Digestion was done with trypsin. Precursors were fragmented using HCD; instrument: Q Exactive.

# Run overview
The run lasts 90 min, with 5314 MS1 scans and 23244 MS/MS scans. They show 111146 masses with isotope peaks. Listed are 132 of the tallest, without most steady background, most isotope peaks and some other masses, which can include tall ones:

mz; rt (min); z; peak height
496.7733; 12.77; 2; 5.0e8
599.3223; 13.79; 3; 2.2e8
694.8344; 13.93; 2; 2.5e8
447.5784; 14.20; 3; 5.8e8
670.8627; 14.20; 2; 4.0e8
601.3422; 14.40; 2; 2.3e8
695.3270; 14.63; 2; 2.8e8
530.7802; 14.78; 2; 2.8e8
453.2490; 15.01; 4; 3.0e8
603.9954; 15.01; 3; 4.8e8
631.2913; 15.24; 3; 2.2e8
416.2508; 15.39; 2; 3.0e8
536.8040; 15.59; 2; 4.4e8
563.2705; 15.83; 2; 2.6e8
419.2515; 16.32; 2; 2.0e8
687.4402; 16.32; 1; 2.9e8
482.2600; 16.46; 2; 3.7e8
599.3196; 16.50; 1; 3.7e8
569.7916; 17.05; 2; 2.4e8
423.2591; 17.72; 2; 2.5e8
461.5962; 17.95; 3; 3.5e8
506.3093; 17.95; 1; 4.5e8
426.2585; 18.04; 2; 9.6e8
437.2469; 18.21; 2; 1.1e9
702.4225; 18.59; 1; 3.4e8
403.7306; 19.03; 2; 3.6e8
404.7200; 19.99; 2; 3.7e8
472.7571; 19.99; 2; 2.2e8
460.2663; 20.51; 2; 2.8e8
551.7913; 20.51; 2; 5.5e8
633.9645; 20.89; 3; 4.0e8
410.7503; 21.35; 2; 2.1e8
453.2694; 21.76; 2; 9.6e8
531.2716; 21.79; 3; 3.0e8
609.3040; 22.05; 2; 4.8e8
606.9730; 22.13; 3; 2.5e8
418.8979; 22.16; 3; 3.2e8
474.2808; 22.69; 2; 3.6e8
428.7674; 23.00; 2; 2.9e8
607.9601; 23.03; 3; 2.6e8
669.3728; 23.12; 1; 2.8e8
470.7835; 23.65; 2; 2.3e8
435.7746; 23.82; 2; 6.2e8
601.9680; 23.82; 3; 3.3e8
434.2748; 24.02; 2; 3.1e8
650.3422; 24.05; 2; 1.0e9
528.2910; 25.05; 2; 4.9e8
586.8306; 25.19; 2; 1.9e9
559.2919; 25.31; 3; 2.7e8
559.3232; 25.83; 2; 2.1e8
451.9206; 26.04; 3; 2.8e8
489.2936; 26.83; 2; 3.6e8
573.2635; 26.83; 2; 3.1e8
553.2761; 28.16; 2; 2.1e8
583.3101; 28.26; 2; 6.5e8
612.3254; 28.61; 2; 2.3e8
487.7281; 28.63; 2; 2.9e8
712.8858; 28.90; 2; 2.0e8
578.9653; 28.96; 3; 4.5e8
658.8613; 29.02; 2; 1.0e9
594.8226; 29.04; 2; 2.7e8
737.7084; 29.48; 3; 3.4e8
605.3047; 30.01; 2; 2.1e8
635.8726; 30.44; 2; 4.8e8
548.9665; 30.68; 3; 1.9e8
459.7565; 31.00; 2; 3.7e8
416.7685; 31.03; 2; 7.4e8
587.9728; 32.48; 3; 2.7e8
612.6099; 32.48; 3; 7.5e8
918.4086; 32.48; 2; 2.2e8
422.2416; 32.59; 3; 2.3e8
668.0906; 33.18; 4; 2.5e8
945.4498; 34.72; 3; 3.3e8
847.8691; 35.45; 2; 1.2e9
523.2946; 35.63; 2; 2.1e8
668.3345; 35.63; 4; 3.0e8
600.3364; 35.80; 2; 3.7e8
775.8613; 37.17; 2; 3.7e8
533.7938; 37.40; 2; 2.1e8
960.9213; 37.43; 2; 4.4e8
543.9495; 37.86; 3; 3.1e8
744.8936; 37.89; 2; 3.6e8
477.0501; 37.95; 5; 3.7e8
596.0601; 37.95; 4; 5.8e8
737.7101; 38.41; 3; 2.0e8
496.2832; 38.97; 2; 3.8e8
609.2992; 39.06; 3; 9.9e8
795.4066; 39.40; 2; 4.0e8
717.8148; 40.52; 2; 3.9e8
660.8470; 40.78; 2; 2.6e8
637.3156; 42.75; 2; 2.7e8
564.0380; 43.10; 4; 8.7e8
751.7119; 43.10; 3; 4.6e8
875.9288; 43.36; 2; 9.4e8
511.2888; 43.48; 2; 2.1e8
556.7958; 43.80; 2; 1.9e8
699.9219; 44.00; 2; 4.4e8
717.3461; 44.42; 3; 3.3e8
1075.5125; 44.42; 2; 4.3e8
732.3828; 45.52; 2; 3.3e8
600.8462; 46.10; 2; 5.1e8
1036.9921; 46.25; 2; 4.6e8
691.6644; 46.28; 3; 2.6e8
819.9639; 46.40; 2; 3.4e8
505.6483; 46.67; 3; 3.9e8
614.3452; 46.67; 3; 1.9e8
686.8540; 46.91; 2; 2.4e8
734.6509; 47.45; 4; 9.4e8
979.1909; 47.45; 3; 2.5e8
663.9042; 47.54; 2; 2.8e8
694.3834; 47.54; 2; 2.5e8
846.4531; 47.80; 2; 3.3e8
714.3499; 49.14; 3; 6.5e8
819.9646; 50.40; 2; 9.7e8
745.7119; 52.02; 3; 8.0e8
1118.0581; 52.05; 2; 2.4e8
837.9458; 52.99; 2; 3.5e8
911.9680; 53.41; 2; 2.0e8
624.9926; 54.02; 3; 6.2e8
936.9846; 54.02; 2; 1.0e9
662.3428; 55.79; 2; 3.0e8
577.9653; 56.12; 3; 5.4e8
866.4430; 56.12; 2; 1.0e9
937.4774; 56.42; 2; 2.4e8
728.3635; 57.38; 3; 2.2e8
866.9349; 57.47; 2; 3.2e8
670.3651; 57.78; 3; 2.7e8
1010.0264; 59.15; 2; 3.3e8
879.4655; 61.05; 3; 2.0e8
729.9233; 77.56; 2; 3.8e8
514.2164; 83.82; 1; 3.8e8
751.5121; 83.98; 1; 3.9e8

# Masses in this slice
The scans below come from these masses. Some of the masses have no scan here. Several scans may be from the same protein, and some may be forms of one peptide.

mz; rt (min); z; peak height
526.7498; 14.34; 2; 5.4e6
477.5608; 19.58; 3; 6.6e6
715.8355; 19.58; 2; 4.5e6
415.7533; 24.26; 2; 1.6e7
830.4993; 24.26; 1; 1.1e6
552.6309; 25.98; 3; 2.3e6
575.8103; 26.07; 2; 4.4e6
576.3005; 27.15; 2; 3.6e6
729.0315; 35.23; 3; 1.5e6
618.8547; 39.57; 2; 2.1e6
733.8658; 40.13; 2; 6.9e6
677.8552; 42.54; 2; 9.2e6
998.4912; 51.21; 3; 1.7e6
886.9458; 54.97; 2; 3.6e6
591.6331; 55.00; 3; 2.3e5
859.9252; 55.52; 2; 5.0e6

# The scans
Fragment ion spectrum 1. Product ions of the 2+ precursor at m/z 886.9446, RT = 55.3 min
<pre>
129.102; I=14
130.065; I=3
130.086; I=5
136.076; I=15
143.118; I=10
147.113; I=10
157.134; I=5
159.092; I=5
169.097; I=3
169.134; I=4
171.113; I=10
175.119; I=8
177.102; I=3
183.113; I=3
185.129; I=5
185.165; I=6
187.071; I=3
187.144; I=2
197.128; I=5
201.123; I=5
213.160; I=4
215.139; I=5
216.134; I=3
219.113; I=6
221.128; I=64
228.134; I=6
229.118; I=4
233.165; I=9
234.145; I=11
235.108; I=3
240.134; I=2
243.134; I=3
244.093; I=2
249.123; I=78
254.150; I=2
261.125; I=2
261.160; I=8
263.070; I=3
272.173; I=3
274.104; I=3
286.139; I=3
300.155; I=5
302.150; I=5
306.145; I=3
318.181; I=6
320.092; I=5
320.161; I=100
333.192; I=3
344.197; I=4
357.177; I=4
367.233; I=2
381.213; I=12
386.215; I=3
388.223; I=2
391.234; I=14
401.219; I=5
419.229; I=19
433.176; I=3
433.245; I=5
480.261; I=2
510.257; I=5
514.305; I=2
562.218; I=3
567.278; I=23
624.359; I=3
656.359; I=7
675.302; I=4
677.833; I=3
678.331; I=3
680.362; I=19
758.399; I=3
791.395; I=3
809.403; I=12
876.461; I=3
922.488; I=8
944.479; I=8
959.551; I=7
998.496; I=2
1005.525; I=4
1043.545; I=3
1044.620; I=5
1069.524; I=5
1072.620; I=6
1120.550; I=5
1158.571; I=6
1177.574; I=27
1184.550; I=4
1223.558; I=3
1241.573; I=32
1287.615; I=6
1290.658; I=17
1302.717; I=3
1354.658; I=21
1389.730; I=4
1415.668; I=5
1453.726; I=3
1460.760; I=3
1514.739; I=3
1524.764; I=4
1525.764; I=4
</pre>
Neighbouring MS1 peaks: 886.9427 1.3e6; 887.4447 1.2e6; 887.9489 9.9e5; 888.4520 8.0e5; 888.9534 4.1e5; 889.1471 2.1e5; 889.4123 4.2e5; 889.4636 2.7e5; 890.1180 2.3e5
Fragment annotation:
* 147.113 = y1
* 234.145 = y2
* 381.213 = y3
* 510.257 = y4
* 567.278 = y5
* 680.362 = y6
* 809.403 = y7
* 922.488 = y8
* 1069.524 = y9
* 1184.550 = y10
* 1241.573 = y11
* 1354.658 = y12
* 677.833 = y12²⁺
* 1453.726 = y13
* 1524.764 = y14
* 249.123 = b2
* 320.161 = b3
* 419.229 = b4
* 129.102 = y1-H2O
* 130.086 = y1-NH3
* 216.134 = y2-H2O
* 791.395 = y7-H2O
* 1005.525 = y9-CH4SO
* 1120.550 = y10-CH4SO
* 1177.574 = y11-CH4SO
* 1223.558 = y11-H2O
* 1290.658 = y12-CH4SO
* 1389.730 = y13-CH4SO
* 1460.760 = y14-CH4SO
* 302.150 = b3-H2O
* 401.219 = b4-H2O
* 514.305 = b5-H2O
* 221.128 = a2
* 391.234 = a4
* 143.118 = int. AV-CO
* 171.113 = int. AV
* 185.165 = int. VL-CO
* 187.071 = int. GE
* 213.160 = int. VL
* 215.139 = int. LE-CO
* 219.113 = int. FA
* 235.108 = int. FS
* 243.134 = int. LE
* 261.125 = int. M(+15.99)L
* 263.070 = int. DM(+15.99)
* 286.139 = int. LGD
* 300.155 = int. ELG
* 318.181 = int. FAV
* 320.092 = int. GDM(+15.99)
* 433.176 = int. LGDM(+15.99)
* 678.331 = y12²⁺ iso1
* 1525.764 = y14 iso1
Match: TFAVLGDM(+15.99)LELGEFSK 99%

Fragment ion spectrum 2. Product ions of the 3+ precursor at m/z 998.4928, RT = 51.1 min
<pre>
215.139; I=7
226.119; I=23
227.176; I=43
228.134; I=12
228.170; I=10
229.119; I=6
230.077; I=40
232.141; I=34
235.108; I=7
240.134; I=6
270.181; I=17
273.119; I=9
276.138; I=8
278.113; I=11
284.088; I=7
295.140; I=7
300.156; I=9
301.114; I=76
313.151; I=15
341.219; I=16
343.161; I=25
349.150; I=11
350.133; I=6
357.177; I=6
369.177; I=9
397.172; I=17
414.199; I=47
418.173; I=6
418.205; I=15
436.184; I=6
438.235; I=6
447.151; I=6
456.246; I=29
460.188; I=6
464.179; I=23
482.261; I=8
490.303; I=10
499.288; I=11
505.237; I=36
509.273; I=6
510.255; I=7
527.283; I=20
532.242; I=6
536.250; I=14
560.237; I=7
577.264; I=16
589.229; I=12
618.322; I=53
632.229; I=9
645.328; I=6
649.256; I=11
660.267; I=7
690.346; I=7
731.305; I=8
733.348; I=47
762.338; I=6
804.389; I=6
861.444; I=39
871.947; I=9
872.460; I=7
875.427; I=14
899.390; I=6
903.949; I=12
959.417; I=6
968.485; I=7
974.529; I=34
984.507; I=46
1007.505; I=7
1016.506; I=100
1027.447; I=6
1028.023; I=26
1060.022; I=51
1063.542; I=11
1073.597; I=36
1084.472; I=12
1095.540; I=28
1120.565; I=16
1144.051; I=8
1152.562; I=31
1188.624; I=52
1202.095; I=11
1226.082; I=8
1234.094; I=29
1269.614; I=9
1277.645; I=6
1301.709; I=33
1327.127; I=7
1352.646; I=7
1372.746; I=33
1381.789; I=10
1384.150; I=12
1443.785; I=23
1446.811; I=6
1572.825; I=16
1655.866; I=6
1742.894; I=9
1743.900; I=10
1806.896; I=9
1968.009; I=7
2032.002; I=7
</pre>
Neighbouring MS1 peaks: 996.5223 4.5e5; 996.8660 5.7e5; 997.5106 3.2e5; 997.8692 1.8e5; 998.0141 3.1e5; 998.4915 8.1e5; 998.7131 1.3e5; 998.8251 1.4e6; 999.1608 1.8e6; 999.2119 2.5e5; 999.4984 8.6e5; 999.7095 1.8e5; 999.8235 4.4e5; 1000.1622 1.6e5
Fragment annotation:
* 232.141 = y2
* 418.205 = y4
* 505.237 = y5
* 618.322 = y6
* 733.348 = y7
* 861.444 = y8
* 974.529 = y9
* 1073.597 = y10
* 1188.624 = y11
* 1301.709 = y12
* 1372.746 = y13
* 1443.785 = y14
* 1572.825 = y15
* 1806.896 = y17
* 903.949 = y17²⁺
* 2032.002 = y19
* 1016.506 = y19²⁺
* 1060.022 = y20²⁺
* 1095.540 = y21²⁺
* 1152.562 = y22²⁺
* 1234.094 = y23²⁺
* 1269.614 = y24²⁺
* 1327.127 = y25²⁺
* 1384.150 = y26²⁺
* 227.176 = b2
* 341.219 = b3
* 456.246 = b4
* 527.283 = b5
* 690.346 = b6
* 804.389 = b7
* 875.427 = b8
* 1655.866 = y16-CH4SO
* 1742.894 = y17-CH4SO
* 871.947 = y17-CH4SO²⁺
* 1968.009 = y19-CH4SO
* 984.507 = y19-CH4SO²⁺
* 1007.505 = y19-H2O²⁺
* 1028.023 = y20-CH4SO²⁺
* 1063.542 = y21-CH4SO²⁺
* 1120.565 = y22-CH4SO²⁺
* 1144.051 = y22-NH3²⁺
* 1202.095 = y23-CH4SO²⁺
* 438.235 = b4-H2O
* 509.273 = b5-H2O
* 510.255 = b5-NH3
* 499.288 = a5
* 226.119 = int. PQ
* 228.134 = int. IN
* 229.119 = int. ID
* 230.077 = int. ND
* 235.108 = int. AY
* 273.119 = int. NAS
* 278.113 = int. YN
* 295.140 = int. SPQ-H2O
* 300.156 = int. AID
* 301.114 = int. NDA
* 313.151 = int. SPQ
* 343.161 = int. IND
* 349.150 = int. AYN
* 350.133 = int. DAY
* 414.199 = int. INDA
* 436.184 = int. YNAS
* 460.188 = int. PQSM(+15.99)
* 464.179 = int. NDAY
* 589.229 = int. PQSM(+15.99)E
* 660.267 = int. PQSM(+15.99)EA
* 1743.900 = y17-CH4SO iso1
Match: IINDAYNASPQSM(+15.99)EAAIDVLKDISGEGR 99%

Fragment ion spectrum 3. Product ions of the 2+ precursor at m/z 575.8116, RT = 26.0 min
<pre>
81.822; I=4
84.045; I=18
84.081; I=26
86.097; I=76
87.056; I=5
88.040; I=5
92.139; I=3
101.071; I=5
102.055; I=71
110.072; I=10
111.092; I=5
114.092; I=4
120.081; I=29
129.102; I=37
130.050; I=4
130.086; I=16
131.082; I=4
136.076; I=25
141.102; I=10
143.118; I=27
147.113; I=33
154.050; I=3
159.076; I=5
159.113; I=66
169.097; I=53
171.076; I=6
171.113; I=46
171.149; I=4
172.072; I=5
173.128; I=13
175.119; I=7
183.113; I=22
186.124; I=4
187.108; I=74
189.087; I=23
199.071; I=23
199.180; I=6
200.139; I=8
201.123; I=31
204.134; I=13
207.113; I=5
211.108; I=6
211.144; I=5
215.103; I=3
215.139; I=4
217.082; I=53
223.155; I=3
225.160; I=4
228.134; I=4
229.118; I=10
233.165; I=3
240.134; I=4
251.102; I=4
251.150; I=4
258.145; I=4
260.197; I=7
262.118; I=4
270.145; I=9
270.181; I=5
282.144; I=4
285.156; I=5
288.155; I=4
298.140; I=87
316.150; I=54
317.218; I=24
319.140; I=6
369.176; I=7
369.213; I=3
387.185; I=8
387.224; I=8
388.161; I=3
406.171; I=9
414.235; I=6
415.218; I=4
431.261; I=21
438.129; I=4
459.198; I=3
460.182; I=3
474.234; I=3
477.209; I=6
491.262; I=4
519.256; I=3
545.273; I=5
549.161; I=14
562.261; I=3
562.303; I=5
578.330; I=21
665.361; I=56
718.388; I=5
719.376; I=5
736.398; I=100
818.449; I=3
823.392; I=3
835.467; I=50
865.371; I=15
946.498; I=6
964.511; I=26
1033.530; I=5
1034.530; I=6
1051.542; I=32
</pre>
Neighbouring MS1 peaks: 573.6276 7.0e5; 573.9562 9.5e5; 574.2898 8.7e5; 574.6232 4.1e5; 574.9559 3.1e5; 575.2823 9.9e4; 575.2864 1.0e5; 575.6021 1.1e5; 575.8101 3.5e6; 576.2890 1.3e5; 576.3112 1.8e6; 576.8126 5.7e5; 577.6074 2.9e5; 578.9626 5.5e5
Fragment annotation:
* 147.113 = y1
* 260.197 = y2
* 317.218 = y3
* 431.261 = y4
* 578.330 = y5
* 665.361 = y6
* 736.398 = y7
* 835.467 = y8
* 964.511 = y9
* 1051.542 = y10
* 187.108 = b2
* 316.150 = b3
* 415.218 = b4
* 129.102 = y1-H2O
* 130.086 = y1-NH3
* 414.235 = y4-NH3
* 718.388 = y7-H2O
* 719.376 = y7-NH3
* 946.498 = y9-H2O
* 1033.530 = y10-H2O
* 169.097 = b2-H2O
* 298.140 = b3-H2O
* 159.113 = a2
* 288.155 = a3
* 387.224 = a4
* 131.082 = int. AS-CO
* 143.118 = int. VA-CO
* 159.076 = int. AS
* 171.113 = int. VA
* 172.072 = int. NG
* 189.087 = int. SE-CO
* 199.071 = int. SE-H2O
* 201.123 = int. EV-CO
* 211.108 = int. EV-H2O
* 217.082 = int. SE
* 229.118 = int. EV
* 240.134 = int. VAS-H2O
* 258.145 = int. VAS
* 262.118 = int. FN
* 285.156 = int. NGI
* 319.140 = int. FNG
* 387.185 = int. SEVA
* 406.171 = int. SFNG
* 84.045 = imm. E-H2O
* 84.081 = imm. K-NH3
* 86.097 = imm. L/I
* 87.056 = imm. N
* 102.055 = imm. E
* 120.081 = imm. F
* 1034.530 = y10-H2O iso1
Match: VSEVASFNGIK 99%

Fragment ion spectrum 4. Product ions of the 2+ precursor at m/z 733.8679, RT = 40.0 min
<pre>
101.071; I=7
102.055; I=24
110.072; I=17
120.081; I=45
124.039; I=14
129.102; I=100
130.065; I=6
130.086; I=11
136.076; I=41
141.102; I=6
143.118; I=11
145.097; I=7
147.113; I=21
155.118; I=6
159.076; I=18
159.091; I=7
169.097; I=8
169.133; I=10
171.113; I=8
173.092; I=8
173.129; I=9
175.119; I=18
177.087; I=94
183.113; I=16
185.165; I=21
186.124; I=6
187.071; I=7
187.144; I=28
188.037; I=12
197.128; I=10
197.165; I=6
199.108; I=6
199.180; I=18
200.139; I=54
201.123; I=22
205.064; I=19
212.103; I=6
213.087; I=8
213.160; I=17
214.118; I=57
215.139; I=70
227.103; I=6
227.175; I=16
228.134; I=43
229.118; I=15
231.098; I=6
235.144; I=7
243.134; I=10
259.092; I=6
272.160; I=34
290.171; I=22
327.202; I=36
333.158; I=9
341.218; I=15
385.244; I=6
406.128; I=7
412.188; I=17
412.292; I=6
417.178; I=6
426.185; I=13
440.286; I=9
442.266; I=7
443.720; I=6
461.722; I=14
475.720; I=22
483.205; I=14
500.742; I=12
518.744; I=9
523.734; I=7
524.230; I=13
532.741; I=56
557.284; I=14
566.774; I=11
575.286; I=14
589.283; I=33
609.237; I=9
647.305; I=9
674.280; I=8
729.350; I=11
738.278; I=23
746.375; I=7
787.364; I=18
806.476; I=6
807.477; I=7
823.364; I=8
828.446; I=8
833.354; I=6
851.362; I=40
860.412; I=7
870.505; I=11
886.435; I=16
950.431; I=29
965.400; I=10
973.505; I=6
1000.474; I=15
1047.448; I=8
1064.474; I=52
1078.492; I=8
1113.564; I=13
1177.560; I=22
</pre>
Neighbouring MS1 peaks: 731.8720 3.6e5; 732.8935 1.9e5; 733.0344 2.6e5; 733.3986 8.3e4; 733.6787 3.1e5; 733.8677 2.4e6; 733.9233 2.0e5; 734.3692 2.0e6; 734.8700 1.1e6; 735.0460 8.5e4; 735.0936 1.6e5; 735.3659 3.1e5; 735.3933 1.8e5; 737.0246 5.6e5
Fragment annotation:
* 177.087 = y2
* 290.171 = y3
* 205.064 = b2
* 333.158 = b3
* 609.237 = b5
* 738.278 = b6
* 851.362 = b7
* 426.185 = b7²⁺
* 950.431 = b8
* 475.720 = b8²⁺
* 1064.474 = b9
* 532.741 = b9²⁺
* 1177.560 = b10
* 589.283 = b10²⁺
* 159.076 = y2-H2O
* 272.160 = y3-H2O
* 385.244 = y4-H2O
* 674.280 = b6-CH4SO
* 787.364 = b7-CH4SO
* 833.354 = b7-H2O
* 417.178 = b7-H2O²⁺
* 886.435 = b8-CH4SO
* 1000.474 = b9-CH4SO
* 1047.448 = b9-NH3
* 523.734 = b9-H2O²⁺
* 524.230 = b9-NH3²⁺
* 1113.564 = b10-CH4SO
* 823.364 = a7
* 327.202 = int. IVN
* 341.218 = int. NIL
* 406.128 = int. M(+15.99)EE
* 440.286 = int. IVNI
* 442.266 = int. NILT
* 102.055 = imm. E
Match: GM(+15.99)KM(+15.99)EEIVNILTG 99%

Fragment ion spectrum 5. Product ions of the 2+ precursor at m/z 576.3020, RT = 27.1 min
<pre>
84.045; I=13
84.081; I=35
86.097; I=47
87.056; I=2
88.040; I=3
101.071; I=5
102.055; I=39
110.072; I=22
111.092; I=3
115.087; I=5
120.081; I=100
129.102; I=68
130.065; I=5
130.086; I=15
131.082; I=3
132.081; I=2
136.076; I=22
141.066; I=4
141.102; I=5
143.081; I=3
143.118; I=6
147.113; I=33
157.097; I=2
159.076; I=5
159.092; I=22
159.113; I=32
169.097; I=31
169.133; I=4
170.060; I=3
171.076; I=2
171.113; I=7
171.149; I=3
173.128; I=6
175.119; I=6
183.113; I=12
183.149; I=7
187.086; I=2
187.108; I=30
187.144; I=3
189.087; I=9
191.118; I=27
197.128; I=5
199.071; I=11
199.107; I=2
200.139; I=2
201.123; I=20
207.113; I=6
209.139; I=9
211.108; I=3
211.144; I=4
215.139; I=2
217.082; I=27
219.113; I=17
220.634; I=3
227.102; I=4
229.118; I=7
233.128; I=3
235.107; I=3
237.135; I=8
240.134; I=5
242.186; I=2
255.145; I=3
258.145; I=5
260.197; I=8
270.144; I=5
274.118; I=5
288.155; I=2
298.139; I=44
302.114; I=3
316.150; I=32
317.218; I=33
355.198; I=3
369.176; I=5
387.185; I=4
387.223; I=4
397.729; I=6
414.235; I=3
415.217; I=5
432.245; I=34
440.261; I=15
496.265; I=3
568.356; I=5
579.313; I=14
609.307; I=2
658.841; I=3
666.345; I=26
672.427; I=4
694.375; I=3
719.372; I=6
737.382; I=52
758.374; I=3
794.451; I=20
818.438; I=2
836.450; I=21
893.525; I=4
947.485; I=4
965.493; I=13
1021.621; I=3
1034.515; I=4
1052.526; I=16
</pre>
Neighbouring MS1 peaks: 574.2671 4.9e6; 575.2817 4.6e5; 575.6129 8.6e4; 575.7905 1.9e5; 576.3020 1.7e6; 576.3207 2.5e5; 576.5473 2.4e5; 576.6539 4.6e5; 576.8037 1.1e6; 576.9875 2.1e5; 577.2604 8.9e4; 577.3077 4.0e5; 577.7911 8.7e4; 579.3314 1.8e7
Relative to scan 3, the neutral mass is about 0.98 Da heavier. Recurring here: scan 3's b2, b3, b4, y1, y2 and y3. Moved by the same mass: that scan's y4 to 432.245, y5 to 579.313, y6 to 666.345, y7 to 737.382, y8 to 836.450.
Fragment annotation:
* 147.113 = y1
* 260.197 = y2
* 317.218 = y3
* 432.245 = y4
* 579.313 = y5
* 666.345 = y6
* 737.382 = y7
* 836.450 = y8
* 965.493 = y9
* 1052.526 = y10
* 187.108 = b2
* 316.150 = b3
* 415.217 = b4
* 129.102 = y1-H2O
* 130.086 = y1-NH3
* 242.186 = y2-H2O
* 414.235 = y4-H2O
* 719.372 = y7-H2O
* 818.438 = y8-H2O
* 947.485 = y9-H2O
* 1034.515 = y10-H2O
* 169.097 = b2-H2O
* 298.139 = b3-H2O
* 159.113 = a2
* 288.155 = a3
* 387.223 = a4
* 131.082 = int. AS-CO
* 141.066 = int. AS-H2O
* 143.118 = int. VA-CO
* 159.076 = int. AS
* 171.113 = int. VA
* 189.087 = int. SE-CO
* 199.071 = int. SE-H2O
* 201.123 = int. EV-CO
* 207.113 = int. SF-CO
* 211.108 = int. EV-H2O
* 217.082 = int. SE
* 229.118 = int. EV
* 235.107 = int. SF
* 240.134 = int. VAS-H2O
* 258.145 = int. VAS
* 387.185 = int. SEVA
* 84.045 = imm. E-H2O
* 84.081 = imm. K-NH3
* 86.097 = imm. L/I
* 102.055 = imm. E
* 120.081 = imm. F
Match: VSEVASFN(+0.98)GIK 99%

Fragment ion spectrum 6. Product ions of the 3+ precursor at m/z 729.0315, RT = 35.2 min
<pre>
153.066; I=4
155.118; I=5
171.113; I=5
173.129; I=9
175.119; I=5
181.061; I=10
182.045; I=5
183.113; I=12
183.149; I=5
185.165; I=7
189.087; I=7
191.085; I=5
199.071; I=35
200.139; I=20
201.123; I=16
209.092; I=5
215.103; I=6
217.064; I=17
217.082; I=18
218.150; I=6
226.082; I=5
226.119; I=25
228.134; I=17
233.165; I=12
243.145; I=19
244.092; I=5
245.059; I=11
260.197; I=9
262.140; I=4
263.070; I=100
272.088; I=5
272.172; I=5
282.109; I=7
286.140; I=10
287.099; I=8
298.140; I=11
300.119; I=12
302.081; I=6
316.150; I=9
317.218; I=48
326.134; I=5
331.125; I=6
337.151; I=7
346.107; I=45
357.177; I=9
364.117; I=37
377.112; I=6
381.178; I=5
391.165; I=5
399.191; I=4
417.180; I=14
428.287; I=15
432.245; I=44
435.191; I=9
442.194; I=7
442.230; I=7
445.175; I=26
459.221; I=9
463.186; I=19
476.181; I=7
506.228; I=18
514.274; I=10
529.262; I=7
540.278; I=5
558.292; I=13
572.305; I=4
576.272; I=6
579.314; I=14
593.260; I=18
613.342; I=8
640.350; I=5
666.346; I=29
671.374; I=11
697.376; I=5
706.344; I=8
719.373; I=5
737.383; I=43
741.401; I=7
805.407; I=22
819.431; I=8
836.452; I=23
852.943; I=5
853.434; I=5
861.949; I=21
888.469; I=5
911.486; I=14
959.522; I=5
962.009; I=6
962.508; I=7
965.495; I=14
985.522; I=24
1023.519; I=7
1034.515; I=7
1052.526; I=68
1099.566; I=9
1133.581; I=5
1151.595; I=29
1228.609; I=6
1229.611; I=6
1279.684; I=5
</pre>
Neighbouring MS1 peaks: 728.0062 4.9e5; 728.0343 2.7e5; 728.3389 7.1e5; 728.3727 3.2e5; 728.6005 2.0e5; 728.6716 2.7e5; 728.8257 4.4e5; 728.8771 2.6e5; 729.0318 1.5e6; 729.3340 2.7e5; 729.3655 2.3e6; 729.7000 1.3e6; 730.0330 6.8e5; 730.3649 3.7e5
Compared with scan 5, the neutral mass is about 1033.48 Da heavier. The peaks in common include scan 5's y3, y4, y5, y6, y7, y8, y9 and y10.
Fragment annotation:
* 260.197 = y2
* 317.218 = y3
* 432.245 = y4
* 579.314 = y5
* 666.346 = y6
* 737.383 = y7
* 836.452 = y8
* 965.495 = y9
* 1052.526 = y10
* 1151.595 = y11
* 1279.684 = y12
* 640.350 = y12²⁺
* 697.376 = y13²⁺
* 805.407 = y15²⁺
* 861.949 = y16²⁺
* 911.486 = y17²⁺
* 962.009 = y18²⁺
* 263.070 = b2
* 364.117 = b3
* 463.186 = b4
* 576.272 = b5
* 719.373 = y7-H2O
* 819.431 = y8-NH3
* 1034.515 = y10-H2O
* 1133.581 = y11-H2O
* 852.943 = y16-H2O²⁺
* 853.434 = y16-NH3²⁺
* 199.071 = b2-CH4SO
* 245.059 = b2-H2O
* 300.119 = b3-CH4SO
* 346.107 = b3-H2O
* 399.191 = b4-CH4SO
* 445.175 = b4-H2O
* 435.191 = a4
* 171.113 = int. VA
* 173.129 = int. TV-CO
* 183.113 = int. TV-H2O
* 189.087 = int. DT-CO
* 201.123 = int. TV
* 217.082 = int. DT
* 226.082 = int. EN-H2O
* 243.145 = int. NK
* 244.092 = int. EN
* 286.140 = int. N(+0.98)GI
* 298.140 = int. DTV-H2O
* 316.150 = int. DTV
* 331.125 = int. SEN
* 459.221 = int. SENK
* 962.508 = y18²⁺ iso1
Match: M(+15.99)DTVISENKVSEVASFN(+0.98)GIK 99%

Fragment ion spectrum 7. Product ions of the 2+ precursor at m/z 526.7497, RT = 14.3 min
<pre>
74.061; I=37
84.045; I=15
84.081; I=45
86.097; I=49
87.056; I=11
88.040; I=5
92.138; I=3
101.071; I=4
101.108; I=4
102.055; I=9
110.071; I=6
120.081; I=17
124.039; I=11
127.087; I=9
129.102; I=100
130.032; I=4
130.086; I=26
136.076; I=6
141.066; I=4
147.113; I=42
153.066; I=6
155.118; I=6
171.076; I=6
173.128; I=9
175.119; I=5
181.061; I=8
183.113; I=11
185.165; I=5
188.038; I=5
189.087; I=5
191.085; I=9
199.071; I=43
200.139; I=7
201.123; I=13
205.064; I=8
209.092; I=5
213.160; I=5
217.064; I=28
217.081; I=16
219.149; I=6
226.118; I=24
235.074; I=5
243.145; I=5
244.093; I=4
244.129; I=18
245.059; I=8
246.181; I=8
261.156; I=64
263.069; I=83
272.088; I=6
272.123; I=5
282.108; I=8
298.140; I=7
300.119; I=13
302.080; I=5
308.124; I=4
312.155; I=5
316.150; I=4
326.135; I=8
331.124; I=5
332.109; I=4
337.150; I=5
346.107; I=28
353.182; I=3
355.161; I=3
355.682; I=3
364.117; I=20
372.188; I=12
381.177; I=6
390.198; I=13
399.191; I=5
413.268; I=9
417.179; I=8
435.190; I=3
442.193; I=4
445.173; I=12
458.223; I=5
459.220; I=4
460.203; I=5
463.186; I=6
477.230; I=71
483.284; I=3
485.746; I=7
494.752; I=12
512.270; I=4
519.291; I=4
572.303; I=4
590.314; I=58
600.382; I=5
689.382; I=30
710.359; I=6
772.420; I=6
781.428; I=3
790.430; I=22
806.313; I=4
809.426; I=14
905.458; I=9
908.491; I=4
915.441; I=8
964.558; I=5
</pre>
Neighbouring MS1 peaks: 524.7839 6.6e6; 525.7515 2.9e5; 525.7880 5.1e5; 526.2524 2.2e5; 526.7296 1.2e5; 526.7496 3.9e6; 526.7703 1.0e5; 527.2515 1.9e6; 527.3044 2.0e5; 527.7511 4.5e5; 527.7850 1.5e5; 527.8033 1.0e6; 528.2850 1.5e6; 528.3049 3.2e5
Against scan 6, the neutral mass is about 1132.59 Da lighter. The peaks in common include scan 6's b2, b3 and b4.
Fragment annotation:
* 147.113 = y1
* 261.156 = y2
* 390.198 = y3
* 477.230 = y4
* 590.314 = y5
* 689.382 = y6
* 790.430 = y7
* 905.458 = y8
* 263.069 = b2
* 364.117 = b3
* 463.186 = b4
* 129.102 = y1-H2O
* 130.086 = y1-NH3
* 243.145 = y2-H2O
* 244.129 = y2-NH3
* 372.188 = y3-H2O
* 459.220 = y4-H2O
* 460.203 = y4-NH3
* 572.303 = y5-H2O
* 772.420 = y7-H2O
* 199.071 = b2-CH4SO
* 245.059 = b2-H2O
* 300.119 = b3-CH4SO
* 346.107 = b3-H2O
* 445.173 = b4-H2O
* 512.270 = b5-CH4SO
* 235.074 = a2
* 435.190 = a4
* 494.752 = p-CH4SO²⁺
* 173.128 = int. TV-CO
* 183.113 = int. TV-H2O
* 185.165 = int. VI-CO
* 189.087 = int. DT-CO
* 201.123 = int. TV
* 213.160 = int. VI
* 217.081 = int. DT
* 244.093 = int. EN
* 298.140 = int. DTV-H2O
* 316.150 = int. DTV
* 331.124 = int. SEN
* 74.061 = imm. T
* 84.045 = imm. E-H2O
* 84.081 = imm. K-NH3
* 86.097 = imm. L/I
* 87.056 = imm. N
* 88.040 = imm. D
* 101.108 = imm. K
* 102.055 = imm. E
Match: M(+15.99)DTVISENK 99%

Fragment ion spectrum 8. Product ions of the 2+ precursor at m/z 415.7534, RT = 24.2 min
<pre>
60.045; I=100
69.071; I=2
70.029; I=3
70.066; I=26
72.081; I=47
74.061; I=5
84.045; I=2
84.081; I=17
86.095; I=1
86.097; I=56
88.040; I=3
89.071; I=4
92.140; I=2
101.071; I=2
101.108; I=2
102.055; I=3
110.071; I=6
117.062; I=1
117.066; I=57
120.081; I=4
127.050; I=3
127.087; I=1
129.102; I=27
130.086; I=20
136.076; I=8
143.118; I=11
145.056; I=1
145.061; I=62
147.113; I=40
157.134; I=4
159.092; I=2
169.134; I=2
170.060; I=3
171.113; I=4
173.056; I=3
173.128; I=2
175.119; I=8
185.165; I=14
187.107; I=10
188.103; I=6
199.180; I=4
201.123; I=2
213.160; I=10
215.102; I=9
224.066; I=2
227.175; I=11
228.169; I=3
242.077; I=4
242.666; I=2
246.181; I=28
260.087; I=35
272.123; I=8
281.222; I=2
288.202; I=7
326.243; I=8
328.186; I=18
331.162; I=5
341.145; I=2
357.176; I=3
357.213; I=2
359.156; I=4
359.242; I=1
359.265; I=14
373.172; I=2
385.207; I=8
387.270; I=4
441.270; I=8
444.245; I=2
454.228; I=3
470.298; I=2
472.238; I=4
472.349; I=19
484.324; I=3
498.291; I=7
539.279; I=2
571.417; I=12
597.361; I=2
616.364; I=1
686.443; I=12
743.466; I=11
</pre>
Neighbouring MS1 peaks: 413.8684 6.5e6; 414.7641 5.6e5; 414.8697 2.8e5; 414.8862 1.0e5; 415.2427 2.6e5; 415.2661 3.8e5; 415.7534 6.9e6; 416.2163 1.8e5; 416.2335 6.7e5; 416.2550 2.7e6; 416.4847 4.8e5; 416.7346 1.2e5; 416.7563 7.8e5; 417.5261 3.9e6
Fragment annotation:
* 147.113 = y1
* 246.181 = y2
* 359.265 = y3
* 472.349 = y4
* 571.417 = y5
* 686.443 = y6
* 743.466 = y7
* 145.061 = b2
* 260.087 = b3
* 359.156 = b4
* 472.238 = b5
* 129.102 = y1-H2O
* 130.086 = y1-NH3
* 228.169 = y2-H2O
* 127.050 = b2-H2O
* 242.077 = b3-H2O
* 341.145 = b4-H2O
* 454.228 = b5-H2O
* 60.045 = a1
* 117.066 = a2
* 331.162 = a4
* 444.245 = a5
* 173.056 = int. GD
* 185.165 = int. VL-CO
* 187.107 = int. DV-CO
* 199.180 = int. LL-CO
* 213.160 = int. VL
* 215.102 = int. DV
* 227.175 = int. LL
* 272.123 = int. GDV
* 326.243 = int. VLL
* 328.186 = int. DVL
* 385.207 = int. GDVL
* 441.270 = int. DVLL
* 72.081 = imm. V
* 84.081 = imm. K-NH3
* 86.097 = imm. L/I
* 88.040 = imm. D
* 101.108 = imm. K
Match: SGDVLLVK 99%

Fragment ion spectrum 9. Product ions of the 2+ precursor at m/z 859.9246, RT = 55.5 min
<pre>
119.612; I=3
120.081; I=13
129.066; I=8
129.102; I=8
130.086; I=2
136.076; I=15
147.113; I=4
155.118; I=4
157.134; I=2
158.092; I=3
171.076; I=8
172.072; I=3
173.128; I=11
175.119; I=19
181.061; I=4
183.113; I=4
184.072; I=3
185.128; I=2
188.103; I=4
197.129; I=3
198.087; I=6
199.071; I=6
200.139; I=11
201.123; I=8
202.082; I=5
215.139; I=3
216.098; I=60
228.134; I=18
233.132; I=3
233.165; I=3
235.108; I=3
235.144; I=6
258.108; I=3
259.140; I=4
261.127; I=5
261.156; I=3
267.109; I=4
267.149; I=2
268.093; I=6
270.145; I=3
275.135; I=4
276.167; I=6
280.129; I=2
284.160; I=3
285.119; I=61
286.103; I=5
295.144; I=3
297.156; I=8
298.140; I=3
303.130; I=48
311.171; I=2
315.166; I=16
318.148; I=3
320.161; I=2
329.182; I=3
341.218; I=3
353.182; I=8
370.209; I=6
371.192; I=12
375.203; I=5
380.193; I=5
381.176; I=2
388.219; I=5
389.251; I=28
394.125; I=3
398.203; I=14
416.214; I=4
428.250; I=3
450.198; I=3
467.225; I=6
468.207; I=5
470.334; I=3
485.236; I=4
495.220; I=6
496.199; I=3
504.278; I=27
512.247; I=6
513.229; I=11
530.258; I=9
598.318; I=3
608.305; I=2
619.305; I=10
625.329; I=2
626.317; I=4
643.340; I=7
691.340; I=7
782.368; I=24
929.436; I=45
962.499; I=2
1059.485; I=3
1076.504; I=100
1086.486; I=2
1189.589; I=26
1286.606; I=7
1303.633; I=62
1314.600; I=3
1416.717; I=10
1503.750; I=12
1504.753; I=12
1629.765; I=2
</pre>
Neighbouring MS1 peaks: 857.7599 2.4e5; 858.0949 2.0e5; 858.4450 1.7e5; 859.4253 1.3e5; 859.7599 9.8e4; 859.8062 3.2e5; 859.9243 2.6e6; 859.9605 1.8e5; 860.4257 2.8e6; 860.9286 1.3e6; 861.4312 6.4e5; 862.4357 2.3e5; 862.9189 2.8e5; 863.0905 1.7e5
Fragment annotation:
* 175.119 = y1
* 276.167 = y2
* 389.251 = y3
* 504.278 = y4
* 619.305 = y5
* 782.368 = y6
* 929.436 = y7
* 1076.504 = y8
* 1189.589 = y9
* 1303.633 = y10
* 1416.717 = y11
* 1503.750 = y12
* 216.098 = b2
* 303.130 = b3
* 416.214 = b4
* 530.258 = b5
* 643.340 = b6
* 158.092 = y1-NH3
* 259.140 = y2-NH3
* 1059.485 = y8-NH3
* 1286.606 = y10-NH3
* 198.087 = b2-H2O
* 199.071 = b2-NH3
* 285.119 = b3-H2O
* 286.103 = b3-NH3
* 398.203 = b4-H2O
* 512.247 = b5-H2O
* 513.229 = b5-NH3
* 625.329 = b6-H2O
* 626.317 = b6-NH3
* 188.103 = a2
* 275.135 = a3
* 388.219 = a4
* 173.128 = int. SI-CO
* 183.113 = int. SI-H2O
* 184.072 = int. NS-H2O
* 197.129 = int. LT-H2O
* 200.139 = int. IN-CO
* 201.123 = int. SI
* 202.082 = int. NS
* 215.139 = int. LT
* 228.134 = int. IN
* 267.149 = int. FF-CO
* 295.144 = int. FF
* 297.156 = int. NSI-H2O
* 315.166 = int. NSI
* 341.218 = int. INI
* 375.203 = int. NIF
* 394.125 = int. YDD
* 428.250 = int. SINI
* 120.081 = imm. F
* 136.076 = imm. Y
* 1504.753 = y12 iso1
Match: TNSINIFFYDDLTR 99%
Probably co-isolated: M(+15.99)LGINVIGTIPAFDGGK, 2+, precursor 859.96. Ions: y1 147.113, b2 261.127, y3 261.156, b3 318.148, y7 691.340, y10 962.499

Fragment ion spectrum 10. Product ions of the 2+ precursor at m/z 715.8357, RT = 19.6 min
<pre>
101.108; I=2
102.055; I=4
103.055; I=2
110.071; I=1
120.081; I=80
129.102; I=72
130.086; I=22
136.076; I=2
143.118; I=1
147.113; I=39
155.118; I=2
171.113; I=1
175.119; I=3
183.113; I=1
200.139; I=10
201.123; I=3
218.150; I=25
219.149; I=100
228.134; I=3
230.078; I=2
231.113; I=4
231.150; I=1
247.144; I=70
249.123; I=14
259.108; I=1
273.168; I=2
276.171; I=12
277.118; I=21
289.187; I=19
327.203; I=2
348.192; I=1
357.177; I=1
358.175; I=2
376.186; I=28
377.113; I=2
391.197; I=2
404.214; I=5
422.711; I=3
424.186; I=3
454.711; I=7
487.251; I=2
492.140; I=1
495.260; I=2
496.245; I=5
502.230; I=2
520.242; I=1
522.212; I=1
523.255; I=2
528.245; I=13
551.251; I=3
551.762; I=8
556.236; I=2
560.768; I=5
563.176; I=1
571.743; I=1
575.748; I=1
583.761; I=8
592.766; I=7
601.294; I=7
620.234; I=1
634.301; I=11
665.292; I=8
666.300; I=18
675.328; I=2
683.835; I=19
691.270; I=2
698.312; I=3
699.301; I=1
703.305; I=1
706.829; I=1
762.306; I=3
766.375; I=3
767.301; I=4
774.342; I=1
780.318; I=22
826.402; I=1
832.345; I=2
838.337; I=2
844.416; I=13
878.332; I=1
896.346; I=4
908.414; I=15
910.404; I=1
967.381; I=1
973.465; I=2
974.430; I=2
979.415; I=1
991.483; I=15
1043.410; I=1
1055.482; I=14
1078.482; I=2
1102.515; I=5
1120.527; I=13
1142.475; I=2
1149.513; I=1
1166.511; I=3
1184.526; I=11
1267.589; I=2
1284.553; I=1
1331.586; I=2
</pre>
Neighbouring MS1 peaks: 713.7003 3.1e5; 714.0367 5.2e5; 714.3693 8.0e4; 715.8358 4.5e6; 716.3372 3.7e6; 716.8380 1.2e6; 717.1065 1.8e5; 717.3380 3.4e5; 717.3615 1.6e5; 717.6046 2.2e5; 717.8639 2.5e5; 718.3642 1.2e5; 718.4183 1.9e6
Fragment annotation:
* 147.113 = y1
* 218.150 = y2
* 289.187 = y3
* 404.214 = y4
* 551.251 = y5
* 665.292 = y6
* 780.318 = y7
* 908.414 = y8
* 454.711 = y8²⁺
* 1055.482 = y9
* 528.245 = y9²⁺
* 1184.526 = y10
* 592.766 = y10²⁺
* 1331.586 = y11
* 666.300 = y11²⁺
* 247.144 = b2
* 376.186 = b3
* 523.255 = b4
* 766.375 = b6
* 1142.475 = b9
* 571.743 = b9²⁺
* 1284.553 = b11
* 129.102 = y1-H2O
* 130.086 = y1-NH3
* 200.139 = y2-H2O
* 201.123 = y2-NH3
* 487.251 = y5-CH4SO
* 601.294 = y6-CH4SO
* 762.306 = y7-H2O
* 844.416 = y8-CH4SO
* 422.711 = y8-CH4SO²⁺
* 991.483 = y9-CH4SO
* 496.245 = y9-CH4SO²⁺
* 1120.527 = y10-CH4SO
* 1166.511 = y10-H2O
* 560.768 = y10-CH4SO²⁺
* 583.761 = y10-H2O²⁺
* 1267.589 = y11-CH4SO
* 634.301 = y11-CH4SO²⁺
* 358.175 = b3-H2O
* 1078.482 = b9-CH4SO
* 1149.513 = b10-CH4SO
* 219.149 = a2
* 348.192 = a3
* 495.260 = a4
* 683.835 = p-CH4SO²⁺
* 706.829 = p-H2O²⁺
* 230.078 = int. DN
* 249.123 = int. FE-CO
* 259.108 = int. FE-H2O
* 276.171 = int. FK
* 277.118 = int. FE
* 377.113 = int. DNM(+15.99)
* 391.197 = int. FKD
* 424.186 = int. FEF
* 492.140 = int. DNM(+15.99)D
* 520.242 = int. EFKD
* 101.108 = imm. K
* 102.055 = imm. E
* 120.081 = imm. F
Match: VFEFKDNM(+15.99)DAAK 99%

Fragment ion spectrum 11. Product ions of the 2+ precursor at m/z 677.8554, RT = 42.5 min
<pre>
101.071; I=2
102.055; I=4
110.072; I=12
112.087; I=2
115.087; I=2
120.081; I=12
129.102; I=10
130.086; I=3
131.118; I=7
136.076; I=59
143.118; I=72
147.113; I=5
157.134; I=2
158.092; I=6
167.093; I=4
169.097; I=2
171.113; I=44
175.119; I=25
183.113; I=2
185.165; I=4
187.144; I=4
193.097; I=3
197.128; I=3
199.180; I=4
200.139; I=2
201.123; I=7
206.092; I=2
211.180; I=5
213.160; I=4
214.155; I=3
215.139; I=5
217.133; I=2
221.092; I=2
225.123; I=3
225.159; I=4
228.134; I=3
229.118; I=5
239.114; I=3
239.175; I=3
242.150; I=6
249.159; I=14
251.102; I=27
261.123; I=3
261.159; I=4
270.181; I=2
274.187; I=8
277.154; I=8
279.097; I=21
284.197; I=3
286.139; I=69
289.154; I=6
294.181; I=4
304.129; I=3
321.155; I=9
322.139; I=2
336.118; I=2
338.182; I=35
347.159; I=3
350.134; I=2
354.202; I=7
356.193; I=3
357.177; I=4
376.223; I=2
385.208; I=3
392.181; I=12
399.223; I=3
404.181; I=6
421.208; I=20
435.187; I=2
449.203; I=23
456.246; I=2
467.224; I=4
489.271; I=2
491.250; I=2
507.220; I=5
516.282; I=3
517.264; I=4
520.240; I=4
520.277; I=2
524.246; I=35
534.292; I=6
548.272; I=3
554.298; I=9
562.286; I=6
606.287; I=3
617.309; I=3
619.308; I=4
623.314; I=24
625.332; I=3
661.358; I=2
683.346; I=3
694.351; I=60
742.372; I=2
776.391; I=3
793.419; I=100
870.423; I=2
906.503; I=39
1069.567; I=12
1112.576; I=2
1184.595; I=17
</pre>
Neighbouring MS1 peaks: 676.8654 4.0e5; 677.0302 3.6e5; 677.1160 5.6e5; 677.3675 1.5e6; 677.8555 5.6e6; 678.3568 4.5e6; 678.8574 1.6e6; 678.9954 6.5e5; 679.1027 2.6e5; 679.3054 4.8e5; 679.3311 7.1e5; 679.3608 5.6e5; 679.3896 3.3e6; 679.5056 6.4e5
Fragment annotation:
* 175.119 = y1
* 338.182 = y2
* 467.224 = y3
* 524.246 = y4
* 623.314 = y5
* 694.351 = y6
* 793.419 = y7
* 906.503 = y8
* 1069.567 = y9
* 1184.595 = y10
* 171.113 = b2
* 286.139 = b3
* 449.203 = b4
* 562.286 = b5
* 661.358 = b6
* 158.092 = y1-NH3
* 321.155 = y2-NH3
* 507.220 = y4-NH3
* 606.287 = y5-NH3
* 776.391 = y7-NH3
* 143.118 = a2
* 421.208 = a4
* 534.292 = a5
* 185.165 = int. IV-CO
* 201.123 = int. ID-CO
* 213.160 = int. IV
* 228.134 = int. AVG
* 229.118 = int. ID
* 249.159 = int. YI-CO
* 251.102 = int. DY-CO
* 270.181 = int. VAV
* 277.154 = int. YI
* 279.097 = int. DY
* 284.197 = int. IVA
* 350.134 = int. GEY
* 357.177 = int. AVGE
* 376.223 = int. YIV
* 392.181 = int. IDY
* 491.250 = int. DYIV
* 102.055 = imm. E
* 112.087 = imm. R-NH3
* 136.076 = imm. Y
Match: GIDYIVAVGEYR 99%

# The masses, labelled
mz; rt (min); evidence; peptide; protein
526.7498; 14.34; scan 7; M(+15.99)DTVISENK; Peptidase M16 domain protein (A3DE39)
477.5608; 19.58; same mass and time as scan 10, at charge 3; VFEFKDNM(+15.99)DAAK; murF
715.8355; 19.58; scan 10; VFEFKDNM(+15.99)DAAK; murF
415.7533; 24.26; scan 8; SGDVLLVK; murF
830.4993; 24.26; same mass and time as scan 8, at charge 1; SGDVLLVK; murF
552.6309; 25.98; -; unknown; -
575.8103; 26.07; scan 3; VSEVASFNGIK; Peptidase M16 domain protein (A3DE39)
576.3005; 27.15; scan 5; VSEVASFN(+0.98)GIK; Peptidase M16 domain protein (A3DE39)
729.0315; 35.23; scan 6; M(+15.99)DTVISENKVSEVASFN(+0.98)GIK; Peptidase M16 domain protein (A3DE39)
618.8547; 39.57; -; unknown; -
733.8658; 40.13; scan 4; GM(+15.99)KM(+15.99)EEIVNILTG; murF
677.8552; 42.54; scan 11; GIDYIVAVGEYR; murF
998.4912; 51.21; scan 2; IINDAYNASPQSM(+15.99)EAAIDVLKDISGEGR; murF
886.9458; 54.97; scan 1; TFAVLGDM(+15.99)LELGEFSK; murF
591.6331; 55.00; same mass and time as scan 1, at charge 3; TFAVLGDM(+15.99)LELGEFSK; murF
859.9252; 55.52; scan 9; TNSINIFFYDDLTR; Peptidase M16 domain protein (A3DE39)

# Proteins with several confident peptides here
- Scans 1, 2, 4, 8, 10 and 11: 6 peptides of UDP-N-acetylmuramoyl-tripeptide--D-alanyl-D-alanine ligase (murF, A3DE30, Acetivibrio thermocellus). These scans cover residues 330-373, 387-398, 415-426, 434-441 and 445-457 of its 457 residues.
- Scans 3, 5, 6, 7 and 9: 4 peptides of Peptidase M16 domain protein (Cthe_0986, A3DE39, Acetivibrio thermocellus). These scans cover residues 1-20 and 31-44 of its 430 residues.